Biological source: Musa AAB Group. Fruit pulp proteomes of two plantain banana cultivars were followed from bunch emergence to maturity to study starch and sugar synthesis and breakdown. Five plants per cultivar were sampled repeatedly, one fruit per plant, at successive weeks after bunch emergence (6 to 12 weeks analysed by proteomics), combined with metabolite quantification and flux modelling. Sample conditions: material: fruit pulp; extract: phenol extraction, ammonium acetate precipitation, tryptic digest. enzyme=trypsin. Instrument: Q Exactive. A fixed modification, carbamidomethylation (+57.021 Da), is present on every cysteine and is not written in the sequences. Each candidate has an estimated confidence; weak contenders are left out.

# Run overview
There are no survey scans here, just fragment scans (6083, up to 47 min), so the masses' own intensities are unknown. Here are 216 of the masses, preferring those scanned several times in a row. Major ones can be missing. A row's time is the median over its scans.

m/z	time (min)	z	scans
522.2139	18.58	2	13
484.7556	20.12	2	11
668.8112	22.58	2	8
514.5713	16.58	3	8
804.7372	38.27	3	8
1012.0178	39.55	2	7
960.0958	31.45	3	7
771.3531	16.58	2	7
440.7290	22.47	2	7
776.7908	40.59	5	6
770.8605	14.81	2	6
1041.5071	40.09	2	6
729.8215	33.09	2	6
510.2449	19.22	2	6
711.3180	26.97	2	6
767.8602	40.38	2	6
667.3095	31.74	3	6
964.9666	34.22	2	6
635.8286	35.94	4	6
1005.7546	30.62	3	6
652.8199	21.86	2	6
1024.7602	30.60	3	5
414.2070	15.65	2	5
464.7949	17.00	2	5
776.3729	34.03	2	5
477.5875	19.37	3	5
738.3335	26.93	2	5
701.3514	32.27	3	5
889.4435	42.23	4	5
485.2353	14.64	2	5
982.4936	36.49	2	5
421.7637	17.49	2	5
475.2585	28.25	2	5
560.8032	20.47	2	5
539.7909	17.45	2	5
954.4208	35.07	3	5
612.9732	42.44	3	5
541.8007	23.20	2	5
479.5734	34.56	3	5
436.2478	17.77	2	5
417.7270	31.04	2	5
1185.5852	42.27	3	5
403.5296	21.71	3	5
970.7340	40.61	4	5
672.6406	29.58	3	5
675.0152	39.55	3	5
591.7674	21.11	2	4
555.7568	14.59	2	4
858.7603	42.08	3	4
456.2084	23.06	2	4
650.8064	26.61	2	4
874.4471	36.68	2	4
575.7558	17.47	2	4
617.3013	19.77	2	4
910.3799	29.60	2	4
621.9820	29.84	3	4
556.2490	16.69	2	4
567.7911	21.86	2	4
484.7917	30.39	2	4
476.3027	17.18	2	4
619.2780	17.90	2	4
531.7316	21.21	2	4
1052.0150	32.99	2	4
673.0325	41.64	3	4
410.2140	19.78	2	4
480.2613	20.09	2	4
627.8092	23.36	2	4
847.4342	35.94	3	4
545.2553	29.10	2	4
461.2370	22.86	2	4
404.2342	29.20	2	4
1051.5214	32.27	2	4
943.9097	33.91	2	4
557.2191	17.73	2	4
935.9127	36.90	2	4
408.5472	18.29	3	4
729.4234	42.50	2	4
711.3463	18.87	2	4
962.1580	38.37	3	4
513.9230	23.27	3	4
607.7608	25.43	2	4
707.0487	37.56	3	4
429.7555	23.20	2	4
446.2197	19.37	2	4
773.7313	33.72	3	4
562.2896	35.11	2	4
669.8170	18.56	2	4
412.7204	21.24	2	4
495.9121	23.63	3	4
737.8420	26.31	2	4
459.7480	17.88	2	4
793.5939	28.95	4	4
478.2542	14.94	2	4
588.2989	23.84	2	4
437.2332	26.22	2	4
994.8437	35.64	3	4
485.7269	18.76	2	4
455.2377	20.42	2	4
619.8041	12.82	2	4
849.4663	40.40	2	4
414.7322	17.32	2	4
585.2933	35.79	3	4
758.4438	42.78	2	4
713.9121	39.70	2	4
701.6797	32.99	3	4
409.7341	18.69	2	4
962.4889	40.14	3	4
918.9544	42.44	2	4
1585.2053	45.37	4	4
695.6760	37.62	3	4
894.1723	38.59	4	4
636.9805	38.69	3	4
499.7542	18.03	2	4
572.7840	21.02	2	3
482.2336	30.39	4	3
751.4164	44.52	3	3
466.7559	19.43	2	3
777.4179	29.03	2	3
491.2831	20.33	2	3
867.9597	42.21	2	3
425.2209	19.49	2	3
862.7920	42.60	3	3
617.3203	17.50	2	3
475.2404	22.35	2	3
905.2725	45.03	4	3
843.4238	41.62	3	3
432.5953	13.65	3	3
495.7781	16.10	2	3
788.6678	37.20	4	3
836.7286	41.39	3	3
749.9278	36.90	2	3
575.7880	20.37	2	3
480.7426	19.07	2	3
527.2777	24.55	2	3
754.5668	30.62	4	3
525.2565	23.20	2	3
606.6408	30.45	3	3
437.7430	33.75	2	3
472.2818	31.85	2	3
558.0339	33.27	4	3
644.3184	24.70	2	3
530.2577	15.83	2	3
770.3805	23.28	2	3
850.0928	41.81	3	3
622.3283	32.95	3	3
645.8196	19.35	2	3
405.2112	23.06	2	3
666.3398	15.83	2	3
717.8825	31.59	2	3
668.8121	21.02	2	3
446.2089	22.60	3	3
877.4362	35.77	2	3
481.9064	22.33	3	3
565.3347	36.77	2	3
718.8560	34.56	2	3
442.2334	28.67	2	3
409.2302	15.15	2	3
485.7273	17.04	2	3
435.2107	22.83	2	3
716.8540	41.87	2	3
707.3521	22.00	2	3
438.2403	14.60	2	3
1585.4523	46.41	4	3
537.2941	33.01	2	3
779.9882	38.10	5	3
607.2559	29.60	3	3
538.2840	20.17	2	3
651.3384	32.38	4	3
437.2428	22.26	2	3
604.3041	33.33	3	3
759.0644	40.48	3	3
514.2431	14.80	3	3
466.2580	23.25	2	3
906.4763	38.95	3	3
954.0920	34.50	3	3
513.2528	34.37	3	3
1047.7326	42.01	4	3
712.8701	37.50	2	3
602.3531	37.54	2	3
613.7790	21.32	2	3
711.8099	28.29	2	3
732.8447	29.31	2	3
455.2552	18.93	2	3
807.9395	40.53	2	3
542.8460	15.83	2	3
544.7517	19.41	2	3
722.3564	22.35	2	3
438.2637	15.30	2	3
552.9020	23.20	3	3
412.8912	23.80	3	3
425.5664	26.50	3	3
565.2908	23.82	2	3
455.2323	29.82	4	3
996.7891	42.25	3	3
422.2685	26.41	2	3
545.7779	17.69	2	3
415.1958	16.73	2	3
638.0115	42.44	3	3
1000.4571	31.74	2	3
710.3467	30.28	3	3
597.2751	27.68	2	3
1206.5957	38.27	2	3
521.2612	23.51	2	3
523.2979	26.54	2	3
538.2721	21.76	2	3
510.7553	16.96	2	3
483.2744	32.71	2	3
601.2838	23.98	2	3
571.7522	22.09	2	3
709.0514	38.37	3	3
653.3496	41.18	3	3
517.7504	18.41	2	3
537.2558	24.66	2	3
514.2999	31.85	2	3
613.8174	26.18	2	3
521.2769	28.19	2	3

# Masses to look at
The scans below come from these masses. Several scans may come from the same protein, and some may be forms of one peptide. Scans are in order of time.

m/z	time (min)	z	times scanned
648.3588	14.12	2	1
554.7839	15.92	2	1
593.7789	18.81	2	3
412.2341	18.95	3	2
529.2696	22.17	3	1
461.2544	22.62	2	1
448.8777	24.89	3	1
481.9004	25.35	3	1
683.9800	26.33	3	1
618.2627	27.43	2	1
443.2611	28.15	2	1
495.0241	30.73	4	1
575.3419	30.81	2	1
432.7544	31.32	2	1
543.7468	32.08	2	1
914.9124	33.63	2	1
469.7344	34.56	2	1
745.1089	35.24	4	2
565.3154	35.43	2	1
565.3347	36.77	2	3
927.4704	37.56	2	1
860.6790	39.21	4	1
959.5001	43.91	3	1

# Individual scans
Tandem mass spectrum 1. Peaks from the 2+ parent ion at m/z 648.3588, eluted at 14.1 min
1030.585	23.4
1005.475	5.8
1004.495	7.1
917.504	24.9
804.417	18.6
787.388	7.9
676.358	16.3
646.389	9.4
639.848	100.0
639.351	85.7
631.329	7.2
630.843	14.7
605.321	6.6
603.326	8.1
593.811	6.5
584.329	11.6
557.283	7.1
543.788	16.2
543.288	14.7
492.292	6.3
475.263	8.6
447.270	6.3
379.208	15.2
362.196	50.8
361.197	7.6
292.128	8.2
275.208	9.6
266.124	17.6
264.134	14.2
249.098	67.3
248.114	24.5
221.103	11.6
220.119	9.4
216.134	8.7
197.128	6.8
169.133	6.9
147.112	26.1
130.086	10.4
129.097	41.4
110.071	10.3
Call: QHLLQANESKK (confident)
From: Phloem sap 13 kDa protein 1 (GSMUA_134980.1, A0A804IV47, Musa acuminata)
Ion assignments: 639.848: precursor-NH3 2+ | 639.351: precursor-H2O 2+ | 249.098: b2-NH3 | 147.112: y1 | 917.504: y8 | 248.114: b2-H2O | 1030.585: y9 | 804.417: y7 | 266.124: b2 | 676.358: y6 | 379.208: b3 | 584.329: y10 2+ | 130.086: y1-NH3 | 110.071: immonium H | 275.208: y2 | 216.134: int. SK | 475.263: b4-NH3 | 603.326: b5-NH3 | 787.388: y7-NH3 | 361.197: b3-H2O | 605.321: y5 | 492.292: b4

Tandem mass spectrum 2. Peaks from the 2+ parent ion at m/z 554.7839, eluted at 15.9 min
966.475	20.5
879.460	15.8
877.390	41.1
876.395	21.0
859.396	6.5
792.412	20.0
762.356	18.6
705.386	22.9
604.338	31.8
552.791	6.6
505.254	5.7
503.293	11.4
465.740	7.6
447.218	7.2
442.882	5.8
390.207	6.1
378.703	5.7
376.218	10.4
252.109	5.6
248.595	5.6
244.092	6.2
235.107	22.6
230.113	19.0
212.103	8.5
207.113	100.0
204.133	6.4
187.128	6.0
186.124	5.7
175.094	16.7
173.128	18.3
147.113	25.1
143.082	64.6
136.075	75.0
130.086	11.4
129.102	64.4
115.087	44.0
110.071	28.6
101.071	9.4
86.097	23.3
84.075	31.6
Call: AASSSTTLNTR (confident)
From: (wild Malaysian banana) hypothetical protein (GSMUA_130660.1, A0A804ITG3, Musa acuminata)
Ion assignments: 143.082: b2 | 115.087: a2 | 604.338: y5 | 86.097: immonium L/I | 705.386: y6 | 966.475: y9 | 792.412: y7 | 230.113: b3 | 879.460: y8 | 503.293: y4 | 212.103: b3-H2O | 390.207: y3

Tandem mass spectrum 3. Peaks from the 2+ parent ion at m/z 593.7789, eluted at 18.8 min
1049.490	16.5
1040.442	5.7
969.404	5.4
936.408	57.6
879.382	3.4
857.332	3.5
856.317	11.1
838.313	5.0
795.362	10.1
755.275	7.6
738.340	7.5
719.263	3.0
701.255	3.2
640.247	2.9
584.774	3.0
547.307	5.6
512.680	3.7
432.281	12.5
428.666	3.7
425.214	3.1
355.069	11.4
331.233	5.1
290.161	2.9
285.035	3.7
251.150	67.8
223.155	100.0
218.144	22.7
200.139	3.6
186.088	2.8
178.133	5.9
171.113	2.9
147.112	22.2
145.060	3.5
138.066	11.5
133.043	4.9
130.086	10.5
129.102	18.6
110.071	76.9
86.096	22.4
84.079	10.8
Call: HIGGCDDTLAK (confident)
From: (wild Malaysian banana) hypothetical protein (GSMUA_301530.1, A0A804HVE9, Musa acuminata)
Ion assignments: 223.155: a2 | 110.071: immonium H | 251.150: b2 | 936.408: y9 | 86.096: immonium L/I | 147.112: y1 | 129.102: y1-H2O | 1049.490: y10 | 432.281: y4 | 856.317: b8 | 84.079: immonium K-NH3 | 130.086: y1-NH3 | 755.275: b7 | 1040.442: b10 | 547.307: y5 | 969.404: b9 | 331.233: y3 | 838.313: b8-H2O | 133.043: immonium C(cam) | 428.666: b8 2+ | 200.139: y2-H2O | 879.382: y8 | 584.774: precursor-H2O 2+ | 171.113: int. IG | 640.247: b6 | 290.161: b3-H2O

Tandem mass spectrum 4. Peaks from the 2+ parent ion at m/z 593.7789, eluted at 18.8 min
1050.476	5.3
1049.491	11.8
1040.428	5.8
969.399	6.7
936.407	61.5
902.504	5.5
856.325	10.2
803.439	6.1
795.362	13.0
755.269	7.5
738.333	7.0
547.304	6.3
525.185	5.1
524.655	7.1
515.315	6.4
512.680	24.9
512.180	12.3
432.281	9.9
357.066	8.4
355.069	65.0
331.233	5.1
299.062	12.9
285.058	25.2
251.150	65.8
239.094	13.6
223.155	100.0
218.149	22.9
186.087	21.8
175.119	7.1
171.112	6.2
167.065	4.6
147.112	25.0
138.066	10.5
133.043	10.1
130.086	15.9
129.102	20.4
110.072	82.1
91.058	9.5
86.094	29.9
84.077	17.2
The same precursor as scan 3 and at about the same time. Recurring here: scan 3's b8, b9, y1, y3, y4, y5, y9 and y10.
Call: HIGGCDDTLAK (confident)
From: (wild Malaysian banana) hypothetical protein (GSMUA_301530.1, A0A804HVE9, Musa acuminata)
Ion assignments: 223.155: a2 | 110.072: immonium H | 251.150: b2 | 936.407: y9 | 147.112: y1 | 218.149: y2 | 129.102: y1-H2O | 130.086: y1-NH3 | 1049.491: y10 | 856.325: b8 | 133.043: immonium C(cam) | 432.281: y4 | 755.269: b7 | 969.399: b9 | 547.304: y5 | 171.112: int. IG | 331.233: y3

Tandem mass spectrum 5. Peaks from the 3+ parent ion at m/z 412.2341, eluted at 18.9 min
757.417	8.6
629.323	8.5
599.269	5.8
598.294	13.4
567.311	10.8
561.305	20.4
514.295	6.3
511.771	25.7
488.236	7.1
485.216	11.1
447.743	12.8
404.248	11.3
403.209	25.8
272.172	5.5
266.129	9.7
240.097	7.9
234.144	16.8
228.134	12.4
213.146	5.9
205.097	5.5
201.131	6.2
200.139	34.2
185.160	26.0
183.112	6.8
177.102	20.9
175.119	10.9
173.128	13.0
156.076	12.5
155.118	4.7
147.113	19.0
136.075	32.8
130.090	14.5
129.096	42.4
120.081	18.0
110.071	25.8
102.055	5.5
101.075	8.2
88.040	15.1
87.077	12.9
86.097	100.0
Call: IVGAHKDELPR (confident)
From: Phloem sap 13 kDa protein 1 (GSMUA_134980.1, A0A804IV47, Musa acuminata)
Ion assignments: 86.097: immonium L/I | 110.071: immonium H | 511.771: y9 2+ | 561.305: y10 2+ | 88.040: immonium D | 447.743: y7 2+ | 228.134: int. VGA | 175.119: y1 | 757.417: y6 | 629.323: y5 | 514.295: y4 | 102.055: immonium E | 272.172: y2

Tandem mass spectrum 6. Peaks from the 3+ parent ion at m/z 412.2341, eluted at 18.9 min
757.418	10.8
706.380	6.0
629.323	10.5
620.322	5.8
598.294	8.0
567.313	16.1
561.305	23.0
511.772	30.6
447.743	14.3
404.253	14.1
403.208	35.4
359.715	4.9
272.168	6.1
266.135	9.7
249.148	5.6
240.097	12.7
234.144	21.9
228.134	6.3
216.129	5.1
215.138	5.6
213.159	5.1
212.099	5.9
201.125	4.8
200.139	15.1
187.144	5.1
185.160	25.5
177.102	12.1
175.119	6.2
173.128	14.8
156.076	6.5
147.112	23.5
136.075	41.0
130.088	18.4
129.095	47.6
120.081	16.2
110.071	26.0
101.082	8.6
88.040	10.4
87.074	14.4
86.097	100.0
The same precursor as scan 5 and at about the same time. Recurring here: scan 5's y1, y2, y5, y6, y7 2+, y9 2+ and y10 2+.
Call: IVGAHKDELPR (confident)
From: Phloem sap 13 kDa protein 1 (GSMUA_134980.1, A0A804IV47, Musa acuminata)
Ion assignments: 86.097: immonium L/I | 511.772: y9 2+ | 110.071: immonium H | 561.305: y10 2+ | 447.743: y7 2+ | 757.418: y6 | 629.323: y5 | 88.040: immonium D | 228.134: int. VGA | 175.119: y1 | 272.168: y2 | 213.159: b2

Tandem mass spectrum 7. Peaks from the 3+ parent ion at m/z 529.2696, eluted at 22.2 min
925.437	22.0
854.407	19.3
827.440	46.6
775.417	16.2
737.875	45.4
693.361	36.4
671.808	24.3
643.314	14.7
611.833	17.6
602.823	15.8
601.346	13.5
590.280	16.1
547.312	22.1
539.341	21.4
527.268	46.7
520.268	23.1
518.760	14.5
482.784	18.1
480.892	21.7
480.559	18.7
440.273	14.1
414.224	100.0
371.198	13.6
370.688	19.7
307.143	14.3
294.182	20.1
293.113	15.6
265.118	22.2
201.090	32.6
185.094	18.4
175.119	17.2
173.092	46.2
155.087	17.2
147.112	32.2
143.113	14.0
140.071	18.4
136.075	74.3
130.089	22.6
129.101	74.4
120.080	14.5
Call: AEYEESGPAIVHRK (confident)
From: a variant or close relative of (wild Malaysian banana) hypothetical protein (GSMUA_307420.1, A0A804KT58, Musa acuminata)
Ion assignments: 129.101: y1-H2O | 136.075: immonium Y | 173.092: a2 | 693.361: y12 2+ | 201.090: b2 | 147.112: y1 | 547.312: y10 2+ | 539.341: y4 | 482.784: y9 2+ | 611.833: y11 2+ | 602.823: y11-H2O 2+ | 440.273: y3

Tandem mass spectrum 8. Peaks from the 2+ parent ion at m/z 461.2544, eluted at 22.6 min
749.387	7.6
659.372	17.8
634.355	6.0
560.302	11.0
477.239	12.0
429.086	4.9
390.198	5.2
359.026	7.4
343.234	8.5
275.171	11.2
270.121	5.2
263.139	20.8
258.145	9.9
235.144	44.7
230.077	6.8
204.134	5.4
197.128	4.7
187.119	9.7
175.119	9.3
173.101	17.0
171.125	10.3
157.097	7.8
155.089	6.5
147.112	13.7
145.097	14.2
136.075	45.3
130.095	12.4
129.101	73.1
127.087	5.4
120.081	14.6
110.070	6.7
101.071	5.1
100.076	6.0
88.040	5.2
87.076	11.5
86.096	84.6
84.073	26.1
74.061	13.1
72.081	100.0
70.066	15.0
Call: VYVAVDQK (confident)
From: Eukaryotic translation initiation factor 3 subunit G (GSMUA_325430.1, A0A804KZ56, Musa acuminata)
Ion assignments: 72.081: immonium V | 129.101: y1-H2O | 136.075: immonium Y | 235.144: a2 | 263.139: b2 | 659.372: y6 | 147.112: y1 | 275.171: y2 | 560.302: y5 | 258.145: y2-NH3 | 390.198: y3 | 88.040: immonium D | 101.071: immonium Q

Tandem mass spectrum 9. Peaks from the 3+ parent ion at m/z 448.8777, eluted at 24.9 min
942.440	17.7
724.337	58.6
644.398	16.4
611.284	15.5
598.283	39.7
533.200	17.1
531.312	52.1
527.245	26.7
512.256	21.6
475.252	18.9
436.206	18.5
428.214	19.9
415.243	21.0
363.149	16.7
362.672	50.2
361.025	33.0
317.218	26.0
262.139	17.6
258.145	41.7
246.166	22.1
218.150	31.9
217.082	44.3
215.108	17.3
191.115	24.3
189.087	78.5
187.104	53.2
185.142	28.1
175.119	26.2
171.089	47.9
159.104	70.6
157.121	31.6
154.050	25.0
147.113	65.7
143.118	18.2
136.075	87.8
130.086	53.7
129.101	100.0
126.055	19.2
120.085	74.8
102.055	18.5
Call: SESVAFPDHEAR (confident)
From: (wild Malaysian banana) hypothetical protein (GSMUA_146050.1, A0A804IZ51, Musa acuminata)
Ion assignments: 189.087: a2 | 724.337: y6 | 362.672: y6 2+ | 217.082: b2 | 258.145: int. SVA | 175.119: y1 | 512.256: y4 | 102.055: immonium E | 436.206: y7 2+ | 942.440: y8

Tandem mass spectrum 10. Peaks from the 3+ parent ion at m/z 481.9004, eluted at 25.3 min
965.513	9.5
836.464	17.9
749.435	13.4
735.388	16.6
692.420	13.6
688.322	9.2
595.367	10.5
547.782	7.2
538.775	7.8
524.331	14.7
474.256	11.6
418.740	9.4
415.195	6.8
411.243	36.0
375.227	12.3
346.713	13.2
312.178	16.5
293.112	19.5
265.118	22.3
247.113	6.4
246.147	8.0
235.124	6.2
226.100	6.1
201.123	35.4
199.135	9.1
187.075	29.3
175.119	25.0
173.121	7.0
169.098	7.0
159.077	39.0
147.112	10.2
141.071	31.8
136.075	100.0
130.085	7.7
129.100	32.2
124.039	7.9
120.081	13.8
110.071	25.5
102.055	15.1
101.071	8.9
Call: GEYEESGPAIVHR (confident)
From: (wild Malaysian banana) hypothetical protein (GSMUA_307420.1, A0A804KT58, Musa acuminata)
Ion assignments: 136.075: immonium Y | 159.077: a2 | 411.243: y3 | 110.071: immonium H | 175.119: y1 | 265.118: int. EY-CO | 293.112: int. EY | 836.464: y8 | 312.178: y2 | 102.055: immonium E | 524.331: y4 | 692.420: y6 | 749.435: y7 | 346.713: y6 2+ | 375.227: y7 2+ | 474.256: y9-H2O 2+ | 595.367: y5 | 965.513: y9 | 418.740: y8 2+ | 538.775: y10-H2O 2+ | 547.782: y10 2+ | 169.098: int. PA

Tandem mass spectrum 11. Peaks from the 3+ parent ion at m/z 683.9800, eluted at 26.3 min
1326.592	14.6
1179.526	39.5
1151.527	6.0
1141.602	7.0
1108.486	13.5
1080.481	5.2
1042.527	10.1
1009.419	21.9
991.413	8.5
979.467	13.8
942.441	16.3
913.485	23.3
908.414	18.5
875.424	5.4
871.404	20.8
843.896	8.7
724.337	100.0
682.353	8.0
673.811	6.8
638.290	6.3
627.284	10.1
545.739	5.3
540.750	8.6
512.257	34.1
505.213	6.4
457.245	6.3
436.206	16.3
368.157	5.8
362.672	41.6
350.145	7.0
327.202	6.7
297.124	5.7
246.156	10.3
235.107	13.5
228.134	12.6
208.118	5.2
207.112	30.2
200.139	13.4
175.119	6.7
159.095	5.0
Relative to scan 9, this peptide measures about 705.31 Da heavier. Shared peaks include scan 9's y1, y4, y6, y6 2+, y7 2+ and y8.
Call: AYEADRSESVAFPDHEAR (confident)
From: (wild Malaysian banana) hypothetical protein (GSMUA_146050.1, A0A804IZ51, Musa acuminata)
Ion assignments: 724.337: y6 | 362.672: y6 2+ | 1179.526: b11 | 512.257: y4 | 207.112: a2 | 1009.419: b9 | 871.404: y7 | 908.414: y16 2+ | 942.441: y8 | 436.206: y7 2+ | 1326.592: b12 | 235.107: b2 | 1108.486: b10 | 246.156: y2 | 627.284: y5 | 843.896: y15 2+ | 991.413: b9-H2O | 350.145: int. PDH | 175.119: y1 | 505.213: b9 2+ | 1151.527: a11 | 545.739: b10-H2O 2+

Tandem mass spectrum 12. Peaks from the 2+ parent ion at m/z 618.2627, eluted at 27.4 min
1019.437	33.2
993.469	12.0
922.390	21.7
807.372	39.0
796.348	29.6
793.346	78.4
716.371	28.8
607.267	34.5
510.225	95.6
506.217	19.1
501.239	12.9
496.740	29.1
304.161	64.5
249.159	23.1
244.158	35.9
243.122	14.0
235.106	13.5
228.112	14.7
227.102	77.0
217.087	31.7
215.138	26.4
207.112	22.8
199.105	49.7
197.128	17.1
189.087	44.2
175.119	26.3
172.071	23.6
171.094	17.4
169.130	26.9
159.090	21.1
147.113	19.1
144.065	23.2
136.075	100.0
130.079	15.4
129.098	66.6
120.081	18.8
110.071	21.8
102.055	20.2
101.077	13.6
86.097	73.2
Call: DTPEWTSDER (confident)
From: Lipoxygenase (GSMUA_301660.1, A0A8D7FL48, Musa acuminata)
Ion assignments: 510.225: y8 2+ | 793.346: y6 | 304.161: y2 | 189.087: a2 | 607.267: y5 | 1019.437: y8 | 175.119: y1 | 922.390: y7 | 159.090: immonium W | 102.055: immonium E | 506.217: y4

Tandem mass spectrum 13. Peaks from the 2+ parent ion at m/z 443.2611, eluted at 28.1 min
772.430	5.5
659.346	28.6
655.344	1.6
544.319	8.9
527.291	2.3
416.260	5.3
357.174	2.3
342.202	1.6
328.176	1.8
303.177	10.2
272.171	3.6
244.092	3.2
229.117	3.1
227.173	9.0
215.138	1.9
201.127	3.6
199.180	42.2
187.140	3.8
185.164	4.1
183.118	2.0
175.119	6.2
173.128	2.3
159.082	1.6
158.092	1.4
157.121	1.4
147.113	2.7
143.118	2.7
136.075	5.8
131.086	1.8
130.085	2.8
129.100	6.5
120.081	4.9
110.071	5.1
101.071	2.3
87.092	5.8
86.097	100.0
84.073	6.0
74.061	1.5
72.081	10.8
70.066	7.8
Call: LLDQLGAR (probable)
From: (wild Malaysian banana) hypothetical protein (GSMUA_301530.1, A0A804HVE9, Musa acuminata)
Ion assignments: 86.097: immonium L/I | 199.180: a2 | 659.346: y6 | 303.177: y3 | 227.173: b2 | 544.319: y5 | 175.119: y1 | 772.430: y7 | 416.260: y4 | 244.092: int. DQ | 229.117: int. LD | 357.174: int. LDQ | 527.291: y5-NH3 | 101.071: immonium Q | 342.202: b3 | 158.092: y1-NH3

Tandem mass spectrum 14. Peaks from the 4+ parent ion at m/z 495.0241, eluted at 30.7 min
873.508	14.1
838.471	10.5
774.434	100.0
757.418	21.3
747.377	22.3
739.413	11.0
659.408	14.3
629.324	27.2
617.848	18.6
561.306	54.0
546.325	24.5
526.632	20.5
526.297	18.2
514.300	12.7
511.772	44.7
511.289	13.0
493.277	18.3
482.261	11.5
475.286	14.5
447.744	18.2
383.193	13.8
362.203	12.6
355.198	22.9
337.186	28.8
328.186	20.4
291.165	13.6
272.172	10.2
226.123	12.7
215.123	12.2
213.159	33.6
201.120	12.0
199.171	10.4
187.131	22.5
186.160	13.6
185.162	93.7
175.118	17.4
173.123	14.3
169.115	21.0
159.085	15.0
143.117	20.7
Against scan 5, this peptide measures about 742.39 Da heavier. Recurring here: scan 5's y1, y2, y4, y5, y6, y7 2+, y9 2+ and y10 2+.
Call: EGTIVDKIVGAHKDELPR (confident)
From: Phloem sap 13 kDa protein 1 (GSMUA_134980.1, A0A804IV47, Musa acuminata)
Ion assignments: 561.306: y10 2+ | 511.772: y9 2+ | 629.324: y5 | 757.418: y6 | 526.632: y14 3+ isotope | 328.186: int. IVD | 617.848: y11 2+ | 493.277: y13 3+ | 447.744: y7 2+ | 526.297: y14 3+ | 175.118: y1 | 383.193: b4-H2O | 514.300: y4 | 482.261: b5-H2O | 739.413: y13 2+ | 838.471: b8-H2O | 272.172: y2

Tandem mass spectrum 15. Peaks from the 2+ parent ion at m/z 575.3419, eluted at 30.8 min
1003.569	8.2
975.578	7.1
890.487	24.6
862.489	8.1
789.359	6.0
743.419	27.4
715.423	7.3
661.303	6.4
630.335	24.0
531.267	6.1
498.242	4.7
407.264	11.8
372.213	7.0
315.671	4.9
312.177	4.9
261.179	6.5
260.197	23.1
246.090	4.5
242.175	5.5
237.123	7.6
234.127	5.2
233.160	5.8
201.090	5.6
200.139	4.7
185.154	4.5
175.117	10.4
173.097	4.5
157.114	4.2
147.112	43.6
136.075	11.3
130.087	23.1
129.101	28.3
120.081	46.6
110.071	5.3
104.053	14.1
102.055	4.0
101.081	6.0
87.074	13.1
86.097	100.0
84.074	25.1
Call: RYPNVIFLK (confident)
From: Phloem sap 13 kDa protein 1 (GSMUA_134980.1, A0A804IV47, Musa acuminata)
Ion assignments: 86.097: immonium L/I | 120.081: immonium F | 147.112: y1 | 129.101: y1-H2O | 743.419: b6 | 890.487: b7 | 630.335: b5 | 130.087: y1-NH3 | 260.197: y2 | 407.264: y3 | 136.075: immonium Y | 1003.569: b8 | 862.489: a7 | 715.423: a6 | 975.578: a8 | 372.213: b6 2+ | 531.267: b4 | 315.671: b5 2+

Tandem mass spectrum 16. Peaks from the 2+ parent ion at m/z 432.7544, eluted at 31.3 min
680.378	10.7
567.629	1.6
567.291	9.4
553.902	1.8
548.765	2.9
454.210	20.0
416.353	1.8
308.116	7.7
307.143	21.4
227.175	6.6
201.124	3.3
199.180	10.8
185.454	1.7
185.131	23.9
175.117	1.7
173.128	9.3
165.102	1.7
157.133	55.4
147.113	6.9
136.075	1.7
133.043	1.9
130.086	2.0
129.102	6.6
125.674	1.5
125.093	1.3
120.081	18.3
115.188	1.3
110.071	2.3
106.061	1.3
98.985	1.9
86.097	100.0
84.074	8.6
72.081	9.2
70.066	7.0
Call: AIIIFCK (confident)
From: (wild Malaysian banana) hypothetical protein (GSMUA_268160.1, A0A804J5B7, Musa acuminata)
Ion assignments: 86.097: immonium L/I | 157.133: a2 | 185.131: b2 | 307.143: y2 | 454.210: y3 | 120.081: immonium F | 199.180: int. II-CO | 680.378: y5 | 567.291: y4 | 147.113: y1 | 129.102: y1-H2O | 227.175: int. II | 130.086: y1-NH3 | 133.043: immonium C(cam)

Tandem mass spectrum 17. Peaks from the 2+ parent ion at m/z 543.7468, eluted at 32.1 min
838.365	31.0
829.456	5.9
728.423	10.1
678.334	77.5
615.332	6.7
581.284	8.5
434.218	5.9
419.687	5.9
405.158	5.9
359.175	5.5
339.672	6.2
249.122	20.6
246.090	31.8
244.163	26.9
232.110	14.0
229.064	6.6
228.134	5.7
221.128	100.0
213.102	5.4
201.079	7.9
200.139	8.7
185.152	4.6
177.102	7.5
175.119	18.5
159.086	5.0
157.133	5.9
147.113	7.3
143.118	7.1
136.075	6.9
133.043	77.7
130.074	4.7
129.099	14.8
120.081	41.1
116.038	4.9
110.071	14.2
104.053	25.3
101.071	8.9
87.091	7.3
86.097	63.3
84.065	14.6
Call: TFCPFCVR (confident)
From: (wild Malaysian banana) hypothetical protein (GSMUA_301530.1, A0A804HVE9, Musa acuminata)
Ion assignments: 221.128: a2 | 133.043: immonium C(cam) | 678.334: y5 | 120.081: immonium F | 838.365: y6 | 249.122: b2 | 175.119: y1 | 581.284: y4 | 339.672: y5 2+ | 419.687: y6 2+ | 434.218: y3 | 405.158: int. FCP

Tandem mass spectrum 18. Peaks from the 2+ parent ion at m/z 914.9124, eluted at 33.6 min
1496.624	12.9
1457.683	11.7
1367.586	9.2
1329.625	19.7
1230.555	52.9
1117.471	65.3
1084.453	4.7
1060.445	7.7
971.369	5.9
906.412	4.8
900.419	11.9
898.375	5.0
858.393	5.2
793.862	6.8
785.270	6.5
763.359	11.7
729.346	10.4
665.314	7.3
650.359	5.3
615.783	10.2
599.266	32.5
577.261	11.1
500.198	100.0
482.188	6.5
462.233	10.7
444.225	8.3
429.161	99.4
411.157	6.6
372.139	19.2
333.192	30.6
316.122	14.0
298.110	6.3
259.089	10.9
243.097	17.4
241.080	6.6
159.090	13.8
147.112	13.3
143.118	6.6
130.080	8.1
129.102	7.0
Call: (+42.01)-AEEGAVIGCHSVDEWK (confident)
From: Phloem sap 13 kDa protein 1 (GSMUA_134980.1, A0A804IV47, Musa acuminata)
Ion assignments: 500.198: b5 | 429.161: b4 | 1117.471: y9 | 1230.555: y10 | 599.266: b6 | 333.192: y2 | 1329.625: y11 | 372.139: b3 | 243.097: b2 | 159.090: immonium W | 147.112: y1 | 1496.624: b14 | 900.419: y7 | 1457.683: y13 | 763.359: y6 | 577.261: y4 | 259.089: int. EE | 462.233: y3 | 729.346: y13 2+ | 615.783: y10 2+ | 1367.586: b13 | 444.225: y3-H2O | 1060.445: y8 | 665.314: y11 2+ | 129.102: y1-H2O | 793.862: y14 2+ | 241.080: int. EE-H2O | 482.188: b5-H2O | 858.393: y15 2+

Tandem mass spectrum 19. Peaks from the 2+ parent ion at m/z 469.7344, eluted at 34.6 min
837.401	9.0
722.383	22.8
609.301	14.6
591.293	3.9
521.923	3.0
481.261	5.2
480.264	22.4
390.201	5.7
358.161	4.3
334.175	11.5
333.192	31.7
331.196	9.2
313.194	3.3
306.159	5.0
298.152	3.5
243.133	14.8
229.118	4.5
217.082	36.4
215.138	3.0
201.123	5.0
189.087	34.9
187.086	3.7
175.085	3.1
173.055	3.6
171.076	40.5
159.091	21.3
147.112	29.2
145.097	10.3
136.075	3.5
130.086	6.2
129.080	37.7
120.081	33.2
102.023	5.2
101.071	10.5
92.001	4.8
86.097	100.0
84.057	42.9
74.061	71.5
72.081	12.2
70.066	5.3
Call: TDLEFWK (confident)
From: (wild Malaysian banana) hypothetical protein (GSMUA_146050.1, A0A804IZ51, Musa acuminata)
Ion assignments: 86.097: immonium L/I | 74.061: a1 | 217.082: b2 | 189.087: a2 | 120.081: immonium F | 333.192: y2 | 147.112: y1 | 722.383: y5 | 480.264: y3 | 159.091: immonium W | 243.133: int. LE | 609.301: y4 | 837.401: y6 | 130.086: y1-NH3 | 390.201: int. LEF | 201.123: int. DL-CO | 229.118: int. DL | 358.161: int. DLE | 591.293: y4-H2O | 215.138: int. LE-CO

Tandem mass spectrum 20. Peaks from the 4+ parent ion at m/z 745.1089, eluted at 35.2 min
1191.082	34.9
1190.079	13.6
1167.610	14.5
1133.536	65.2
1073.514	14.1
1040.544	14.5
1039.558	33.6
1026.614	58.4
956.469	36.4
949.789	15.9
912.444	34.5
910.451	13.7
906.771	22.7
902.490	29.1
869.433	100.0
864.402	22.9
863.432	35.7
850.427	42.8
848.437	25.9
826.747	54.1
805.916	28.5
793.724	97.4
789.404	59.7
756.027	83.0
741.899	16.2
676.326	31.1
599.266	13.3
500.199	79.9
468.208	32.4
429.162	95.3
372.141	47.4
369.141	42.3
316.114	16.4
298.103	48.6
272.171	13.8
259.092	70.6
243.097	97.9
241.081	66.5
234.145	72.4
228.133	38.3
Compared with scan 18, this peptide measures about 1148.60 Da heavier. Shared peaks include that scan's b2, b3, b4, b5 and b6. Shifted by that mass, divided by the ion's charge: scan 18's y10 2+ to 1190.079 (y20 2+ here).
Call: (+42.01)-AEEGAVIGCHSVDEWKQHLLQANESK (confident)
From: Phloem sap 13 kDa protein 1 (GSMUA_134980.1, A0A804IV47, Musa acuminata)
Ion assignments: 869.433: y23 3+ | 243.097: b2 | 793.724: y20 3+ | 429.162: b4 | 756.027: y19 3+ | 500.199: b5 | 234.145: y2 | 259.092: int. EE | 241.081: int. EE-H2O | 1133.536: y19 2+ | 789.404: y7 | 826.747: y21 3+ | 298.103: int. EEG-H2O | 372.141: b3 | 850.427: y22 3+ | 228.133: int. GAV | 863.432: y14 2+ | 912.444: y24 3+ | 1039.558: y9 | 676.326: y6 | 902.490: y8 | 805.916: y13 2+ | 316.114: int. EEG | 1167.610: y10 | 1190.079: y20 2+ | 599.266: b6

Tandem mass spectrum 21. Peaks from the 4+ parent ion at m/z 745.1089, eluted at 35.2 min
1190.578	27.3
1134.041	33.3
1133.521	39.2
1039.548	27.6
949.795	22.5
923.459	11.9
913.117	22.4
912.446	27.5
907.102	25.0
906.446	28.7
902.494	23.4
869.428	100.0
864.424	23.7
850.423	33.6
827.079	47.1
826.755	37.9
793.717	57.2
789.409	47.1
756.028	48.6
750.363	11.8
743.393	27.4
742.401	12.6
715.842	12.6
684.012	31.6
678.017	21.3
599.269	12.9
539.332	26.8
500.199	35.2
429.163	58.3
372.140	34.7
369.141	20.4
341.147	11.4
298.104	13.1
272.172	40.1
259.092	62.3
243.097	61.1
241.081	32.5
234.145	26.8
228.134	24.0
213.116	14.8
The same precursor as scan 20 and at about the same time. Shared peaks include scan 20's y9, y19 2+, y19 3+, y20 3+, y21 3+, y22 3+, y23 3+ and y24 3+.
Call: (+42.01)-AEEGAVIGCHSVDEWKQHLLQANESK (probable)
From: Phloem sap 13 kDa protein 1 (GSMUA_134980.1, A0A804IV47, Musa acuminata)
Ion assignments: 869.428: y23 3+ | 259.092: int. EE | 243.097: b2 | 429.163: b4 | 793.717: y20 3+ | 756.028: y19 3+ | 789.409: y7 | 1133.521: y19 2+ | 826.755: y21 3+ | 500.199: b5 | 372.140: b3 | 850.423: y22 3+ | 241.081: int. EE-H2O | 1039.548: y9 | 912.446: y24 3+ | 234.145: y2 | 228.134: int. GAV | 902.494: y8 | 599.269: b6

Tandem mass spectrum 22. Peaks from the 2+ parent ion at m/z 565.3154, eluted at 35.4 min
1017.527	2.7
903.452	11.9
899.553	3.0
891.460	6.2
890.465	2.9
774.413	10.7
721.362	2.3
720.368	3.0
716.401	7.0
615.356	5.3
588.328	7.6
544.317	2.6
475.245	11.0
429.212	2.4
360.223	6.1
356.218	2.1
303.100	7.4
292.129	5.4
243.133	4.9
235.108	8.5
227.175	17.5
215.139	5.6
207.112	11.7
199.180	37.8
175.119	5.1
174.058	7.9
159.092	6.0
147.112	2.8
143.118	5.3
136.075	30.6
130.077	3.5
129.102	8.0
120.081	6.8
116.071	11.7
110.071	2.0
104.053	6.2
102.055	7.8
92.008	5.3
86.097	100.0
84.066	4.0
Call: ILEWIDNVK (confident)
From: (wild Malaysian banana) hypothetical protein (GSMUA_268160.1, A0A804J5B7, Musa acuminata)
Ion assignments: 86.097: immonium L/I | 199.180: a2 | 227.175: b2 | 903.452: y7 | 475.245: y4 | 774.413: y6 | 129.102: y1-H2O | 102.055: immonium E | 588.328: y5 | 360.223: y3 | 159.092: immonium W | 215.139: int. LE-CO | 243.133: int. LE | 147.112: y1 | 429.212: int. LEW | 356.218: b3

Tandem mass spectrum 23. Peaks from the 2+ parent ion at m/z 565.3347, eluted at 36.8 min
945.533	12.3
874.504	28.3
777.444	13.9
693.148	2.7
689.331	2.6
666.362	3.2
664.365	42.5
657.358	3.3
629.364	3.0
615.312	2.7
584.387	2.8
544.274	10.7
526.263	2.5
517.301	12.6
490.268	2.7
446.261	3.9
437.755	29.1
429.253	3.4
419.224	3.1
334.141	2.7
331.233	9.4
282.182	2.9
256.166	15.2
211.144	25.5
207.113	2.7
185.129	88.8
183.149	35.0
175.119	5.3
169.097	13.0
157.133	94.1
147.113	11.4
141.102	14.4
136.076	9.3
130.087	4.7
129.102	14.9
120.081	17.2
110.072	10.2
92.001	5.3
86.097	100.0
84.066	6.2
Call: AIAPIFADLAK (confident)
From: Phloem sap 13 kDa protein 1 (GSMUA_134980.1, A0A804IV47, Musa acuminata)
Ion assignments: 86.097: immonium L/I | 157.133: a2 | 185.129: b2 | 664.365: y6 | 183.149: int. PI-CO | 437.755: y8 2+ | 874.504: y8 | 211.144: int. PI | 120.081: immonium F | 256.166: b3 | 129.102: y1-H2O | 141.102: int. AP-CO | 777.444: y7 | 169.097: int. AP | 517.301: y5 | 945.533: y9 | 147.113: y1 | 544.274: int. PIFAD | 331.233: y3 | 130.087: y1-NH3 | 446.261: y4 | 429.253: int. APIF | 657.358: int. PIFADL | 282.182: int. IAP | 334.141: int. FAD

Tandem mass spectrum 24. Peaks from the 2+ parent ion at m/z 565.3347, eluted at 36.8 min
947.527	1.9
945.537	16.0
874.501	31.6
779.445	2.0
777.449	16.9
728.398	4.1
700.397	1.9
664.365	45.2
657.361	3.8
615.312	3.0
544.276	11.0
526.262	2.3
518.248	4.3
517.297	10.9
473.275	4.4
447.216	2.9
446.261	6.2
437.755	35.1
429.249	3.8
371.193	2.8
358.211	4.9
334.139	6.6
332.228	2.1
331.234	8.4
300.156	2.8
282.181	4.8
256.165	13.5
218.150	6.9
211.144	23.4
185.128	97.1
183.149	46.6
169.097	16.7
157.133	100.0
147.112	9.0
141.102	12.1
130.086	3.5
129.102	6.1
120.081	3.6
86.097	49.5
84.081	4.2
The same precursor as scan 23 and at about the same time. The peaks in common include scan 23's y3, y4, y5, y6, y7, y8, y8 2+ and y9.
Call: AIAPIFADLAK (confident)
From: Phloem sap 13 kDa protein 1 (GSMUA_134980.1, A0A804IV47, Musa acuminata)
Ion assignments: 157.133: a2 | 185.128: b2 | 86.097: immonium L/I | 183.149: int. PI-CO | 664.365: y6 | 437.755: y8 2+ | 874.501: y8 | 211.144: int. PI | 777.449: y7 | 169.097: int. AP | 945.537: y9 | 256.165: b3 | 141.102: int. AP-CO | 544.276: int. PIFAD | 517.297: y5 | 147.112: y1 | 331.234: y3 | 218.150: y2 | 334.139: int. FAD | 446.261: y4 | 129.102: y1-H2O | 358.211: int. PIF | 282.181: int. IAP | 473.275: y9 2+ | 84.081: immonium K-NH3 | 429.249: int. APIF | 657.361: int. PIFADL | 120.081: immonium F | 130.086: y1-NH3 | 300.156: int. ADL | 371.193: int. ADLA

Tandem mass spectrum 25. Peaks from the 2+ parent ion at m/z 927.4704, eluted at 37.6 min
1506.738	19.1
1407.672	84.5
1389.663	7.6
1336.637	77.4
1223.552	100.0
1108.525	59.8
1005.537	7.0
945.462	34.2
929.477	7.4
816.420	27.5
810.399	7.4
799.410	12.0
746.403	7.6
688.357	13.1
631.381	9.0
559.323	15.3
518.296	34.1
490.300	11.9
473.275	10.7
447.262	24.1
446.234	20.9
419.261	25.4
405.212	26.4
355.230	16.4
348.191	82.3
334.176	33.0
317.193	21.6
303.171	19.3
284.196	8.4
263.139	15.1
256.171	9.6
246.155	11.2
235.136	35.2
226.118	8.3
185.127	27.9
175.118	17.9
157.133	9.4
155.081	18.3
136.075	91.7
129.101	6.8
Call: LAYVALDYEQELEAAR (confident)
From: a variant or close relative of (wild Malaysian banana) hypothetical protein (GSMUA_307420.1, A0A804KT58, Musa acuminata)
Ion assignments: 1223.552: y10 | 136.075: immonium Y | 1407.672: y12 | 348.191: b3 | 1336.637: y11 | 1108.525: y9 | 945.462: y8 | 518.296: b5 | 334.176: int. AYV | 185.127: b2 | 816.420: y7 | 405.212: int. AYVA | 447.262: b4 | 317.193: y3 | 446.234: y4 | 1506.738: y13 | 175.118: y1 | 559.323: y5 | 263.139: int. YV | 688.357: y6 | 490.300: a5 | 246.155: y2 | 157.133: a2 | 631.381: b6 | 284.196: int. VAL | 1389.663: y12-H2O | 746.403: b7

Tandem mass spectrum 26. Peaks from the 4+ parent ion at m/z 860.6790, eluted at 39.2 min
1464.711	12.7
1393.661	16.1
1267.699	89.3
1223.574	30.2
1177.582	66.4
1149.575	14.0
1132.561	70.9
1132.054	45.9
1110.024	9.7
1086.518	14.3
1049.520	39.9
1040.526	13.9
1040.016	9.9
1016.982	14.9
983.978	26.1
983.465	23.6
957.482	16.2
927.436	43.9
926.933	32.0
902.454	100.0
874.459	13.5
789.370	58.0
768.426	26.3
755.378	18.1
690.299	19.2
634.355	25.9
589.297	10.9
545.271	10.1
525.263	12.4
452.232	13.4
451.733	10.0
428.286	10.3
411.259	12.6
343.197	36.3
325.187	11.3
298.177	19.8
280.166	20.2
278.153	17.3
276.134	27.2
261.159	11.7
Call: FRCPEVLFQPSLIGMEAAGIHETTYNSIMK (confident)
From: (wild Malaysian banana) hypothetical protein (GSMUA_307420.1, A0A804KT58, Musa acuminata)
Ion assignments: 902.454: b7 | 1132.561: y21 2+ isotope | 1177.582: b9 | 789.370: b6 | 1132.054: y21 2+ | 927.436: y17 2+ isotope | 1049.520: b8 | 926.933: y17 2+ | 1223.574: y10 | 276.134: int. FQ | 983.465: y18 2+ | 280.166: int. PSL-H2O | 298.177: int. PSL | 690.299: b5 | 755.378: y6 | 278.153: y2 | 957.482: y8 | 1393.661: y12 | 1086.518: y9 | 1040.526: y19 2+ isotope | 874.459: a7 | 1464.711: y13 | 411.259: int. PSLI | 525.263: b8 2+ | 261.159: int. LF | 589.297: b9 2+ | 451.733: b7 2+ | 1040.016: y19 2+

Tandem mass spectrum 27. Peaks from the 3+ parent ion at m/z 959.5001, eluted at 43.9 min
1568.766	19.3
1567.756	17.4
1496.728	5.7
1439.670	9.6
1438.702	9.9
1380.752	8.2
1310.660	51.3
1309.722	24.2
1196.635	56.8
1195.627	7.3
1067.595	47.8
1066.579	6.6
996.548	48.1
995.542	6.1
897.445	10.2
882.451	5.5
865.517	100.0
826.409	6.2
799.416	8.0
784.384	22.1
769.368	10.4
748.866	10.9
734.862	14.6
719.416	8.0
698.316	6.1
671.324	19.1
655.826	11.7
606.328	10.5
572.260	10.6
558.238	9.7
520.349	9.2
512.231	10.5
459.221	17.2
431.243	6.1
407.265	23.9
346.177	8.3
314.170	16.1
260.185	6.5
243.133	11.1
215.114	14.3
Call: VDVDELKPVAEDWAIEAMPTFIFLK (confident)
From: Phloem sap 13 kDa protein 1 (GSMUA_134980.1, A0A804IV47, Musa acuminata)
Ion assignments: 865.517: y7 | 1196.635: y10 | 1310.660: b12 | 996.548: y8 | 1067.595: y9 | 1309.722: y11 | 407.265: y3 | 784.384: b14 2+ | 1568.766: b14 isotope | 671.324: b6 | 1567.756: b14 | 314.170: b3 | 655.826: b12 2+ | 243.133: int. EL | 748.866: b13 2+ | 606.328: int. PTFIF | 512.231: int. PVAED | 897.445: y15-NH3 2+ | 558.238: b5 | 520.349: y4 | 346.177: int. PTF | 1380.752: y12 | 799.416: b7 | 719.416: int. PTFIFL | 1195.627: b11 | 1066.579: b10 | 995.542: b9 | 698.316: int. PVAEDW | 1496.728: b13

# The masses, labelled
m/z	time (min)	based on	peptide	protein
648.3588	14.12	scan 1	QHLLQANESKK	Phloem sap 13 kDa protein 1 (A0A804IV47)
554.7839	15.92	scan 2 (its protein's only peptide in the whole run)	AASSSTTLNTR	(wild Malaysian banana) hypothetical protein (A0A804ITG3) (rests on one peptide)
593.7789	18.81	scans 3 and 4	HIGGCDDTLAK	(wild Malaysian banana) hypothetical protein (A0A804HVE9)
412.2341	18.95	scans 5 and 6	IVGAHKDELPR	Phloem sap 13 kDa protein 1 (A0A804IV47)
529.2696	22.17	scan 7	AEYEESGPAIVHRK	a variant or close relative of (wild Malaysian banana) hypothetical protein (A0A804KT58)
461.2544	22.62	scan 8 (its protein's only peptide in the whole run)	VYVAVDQK	Eukaryotic translation initiation factor 3 subunit G (A0A804KZ56) (rests on one peptide)
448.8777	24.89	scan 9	SESVAFPDHEAR	(wild Malaysian banana) hypothetical protein (A0A804IZ51)
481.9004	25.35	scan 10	GEYEESGPAIVHR	(wild Malaysian banana) hypothetical protein (A0A804KT58)
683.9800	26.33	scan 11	AYEADRSESVAFPDHEAR	(wild Malaysian banana) hypothetical protein (A0A804IZ51)
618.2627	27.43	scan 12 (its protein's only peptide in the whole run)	DTPEWTSDER	Lipoxygenase (A0A8D7FL48) (rests on one peptide)
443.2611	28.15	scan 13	LLDQLGAR	(wild Malaysian banana) hypothetical protein (A0A804HVE9)
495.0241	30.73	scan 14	EGTIVDKIVGAHKDELPR	Phloem sap 13 kDa protein 1 (A0A804IV47)
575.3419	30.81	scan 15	RYPNVIFLK	Phloem sap 13 kDa protein 1 (A0A804IV47)
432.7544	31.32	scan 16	AIIIFCK	(wild Malaysian banana) hypothetical protein (A0A804J5B7)
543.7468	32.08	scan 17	TFCPFCVR	(wild Malaysian banana) hypothetical protein (A0A804HVE9)
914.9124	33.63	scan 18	(+42.01)-AEEGAVIGCHSVDEWK	Phloem sap 13 kDa protein 1 (A0A804IV47)
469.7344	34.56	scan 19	TDLEFWK	(wild Malaysian banana) hypothetical protein (A0A804IZ51)
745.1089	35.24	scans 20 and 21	(+42.01)-AEEGAVIGCHSVDEWKQHLLQANESK	Phloem sap 13 kDa protein 1 (A0A804IV47)
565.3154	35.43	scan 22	ILEWIDNVK	(wild Malaysian banana) hypothetical protein (A0A804J5B7)
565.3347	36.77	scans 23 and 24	AIAPIFADLAK	Phloem sap 13 kDa protein 1 (A0A804IV47)
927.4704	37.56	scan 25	LAYVALDYEQELEAAR	a variant or close relative of (wild Malaysian banana) hypothetical protein (A0A804KT58)
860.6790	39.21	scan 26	FRCPEVLFQPSLIGMEAAGIHETTYNSIMK	(wild Malaysian banana) hypothetical protein (A0A804KT58)
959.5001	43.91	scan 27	VDVDELKPVAEDWAIEAMPTFIFLK	Phloem sap 13 kDa protein 1 (A0A804IV47)

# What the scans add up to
- Scans 1, 5, 6, 14, 15, 18, 20, 21, 23, 24 and 27: 8 peptides of Phloem sap 13 kDa protein 1 (GSMUA_134980.1, A0A804IV47, Musa acuminata). These scans cover residues 2-28 and 44-106 of its 114 residues.
- Scans 3, 4, 13 and 17: 3 peptides of (wild Malaysian banana) hypothetical protein (GSMUA_301530.1, A0A804HVE9, Musa acuminata). These scans cover residues 21-28, 32-39 and 76-86 of its 106 residues.
- Scans 7, 10, 25 and 26: 4 peptides of (wild Malaysian banana) hypothetical protein (GSMUA_307420.1, A0A804KT58, Musa acuminata) or of its close relatives.
- Scans 9, 11 and 19: 3 peptides of (wild Malaysian banana) hypothetical protein (GSMUA_146050.1, A0A804IZ51, Musa acuminata). These scans cover residues 76-93 and 159-165 of its 393 residues.
- Scans 16 and 22: 2 peptides of (wild Malaysian banana) hypothetical protein (GSMUA_268160.1, A0A804J5B7, Musa acuminata). These scans cover residues 16-22 and 197-205 of its 232 residues.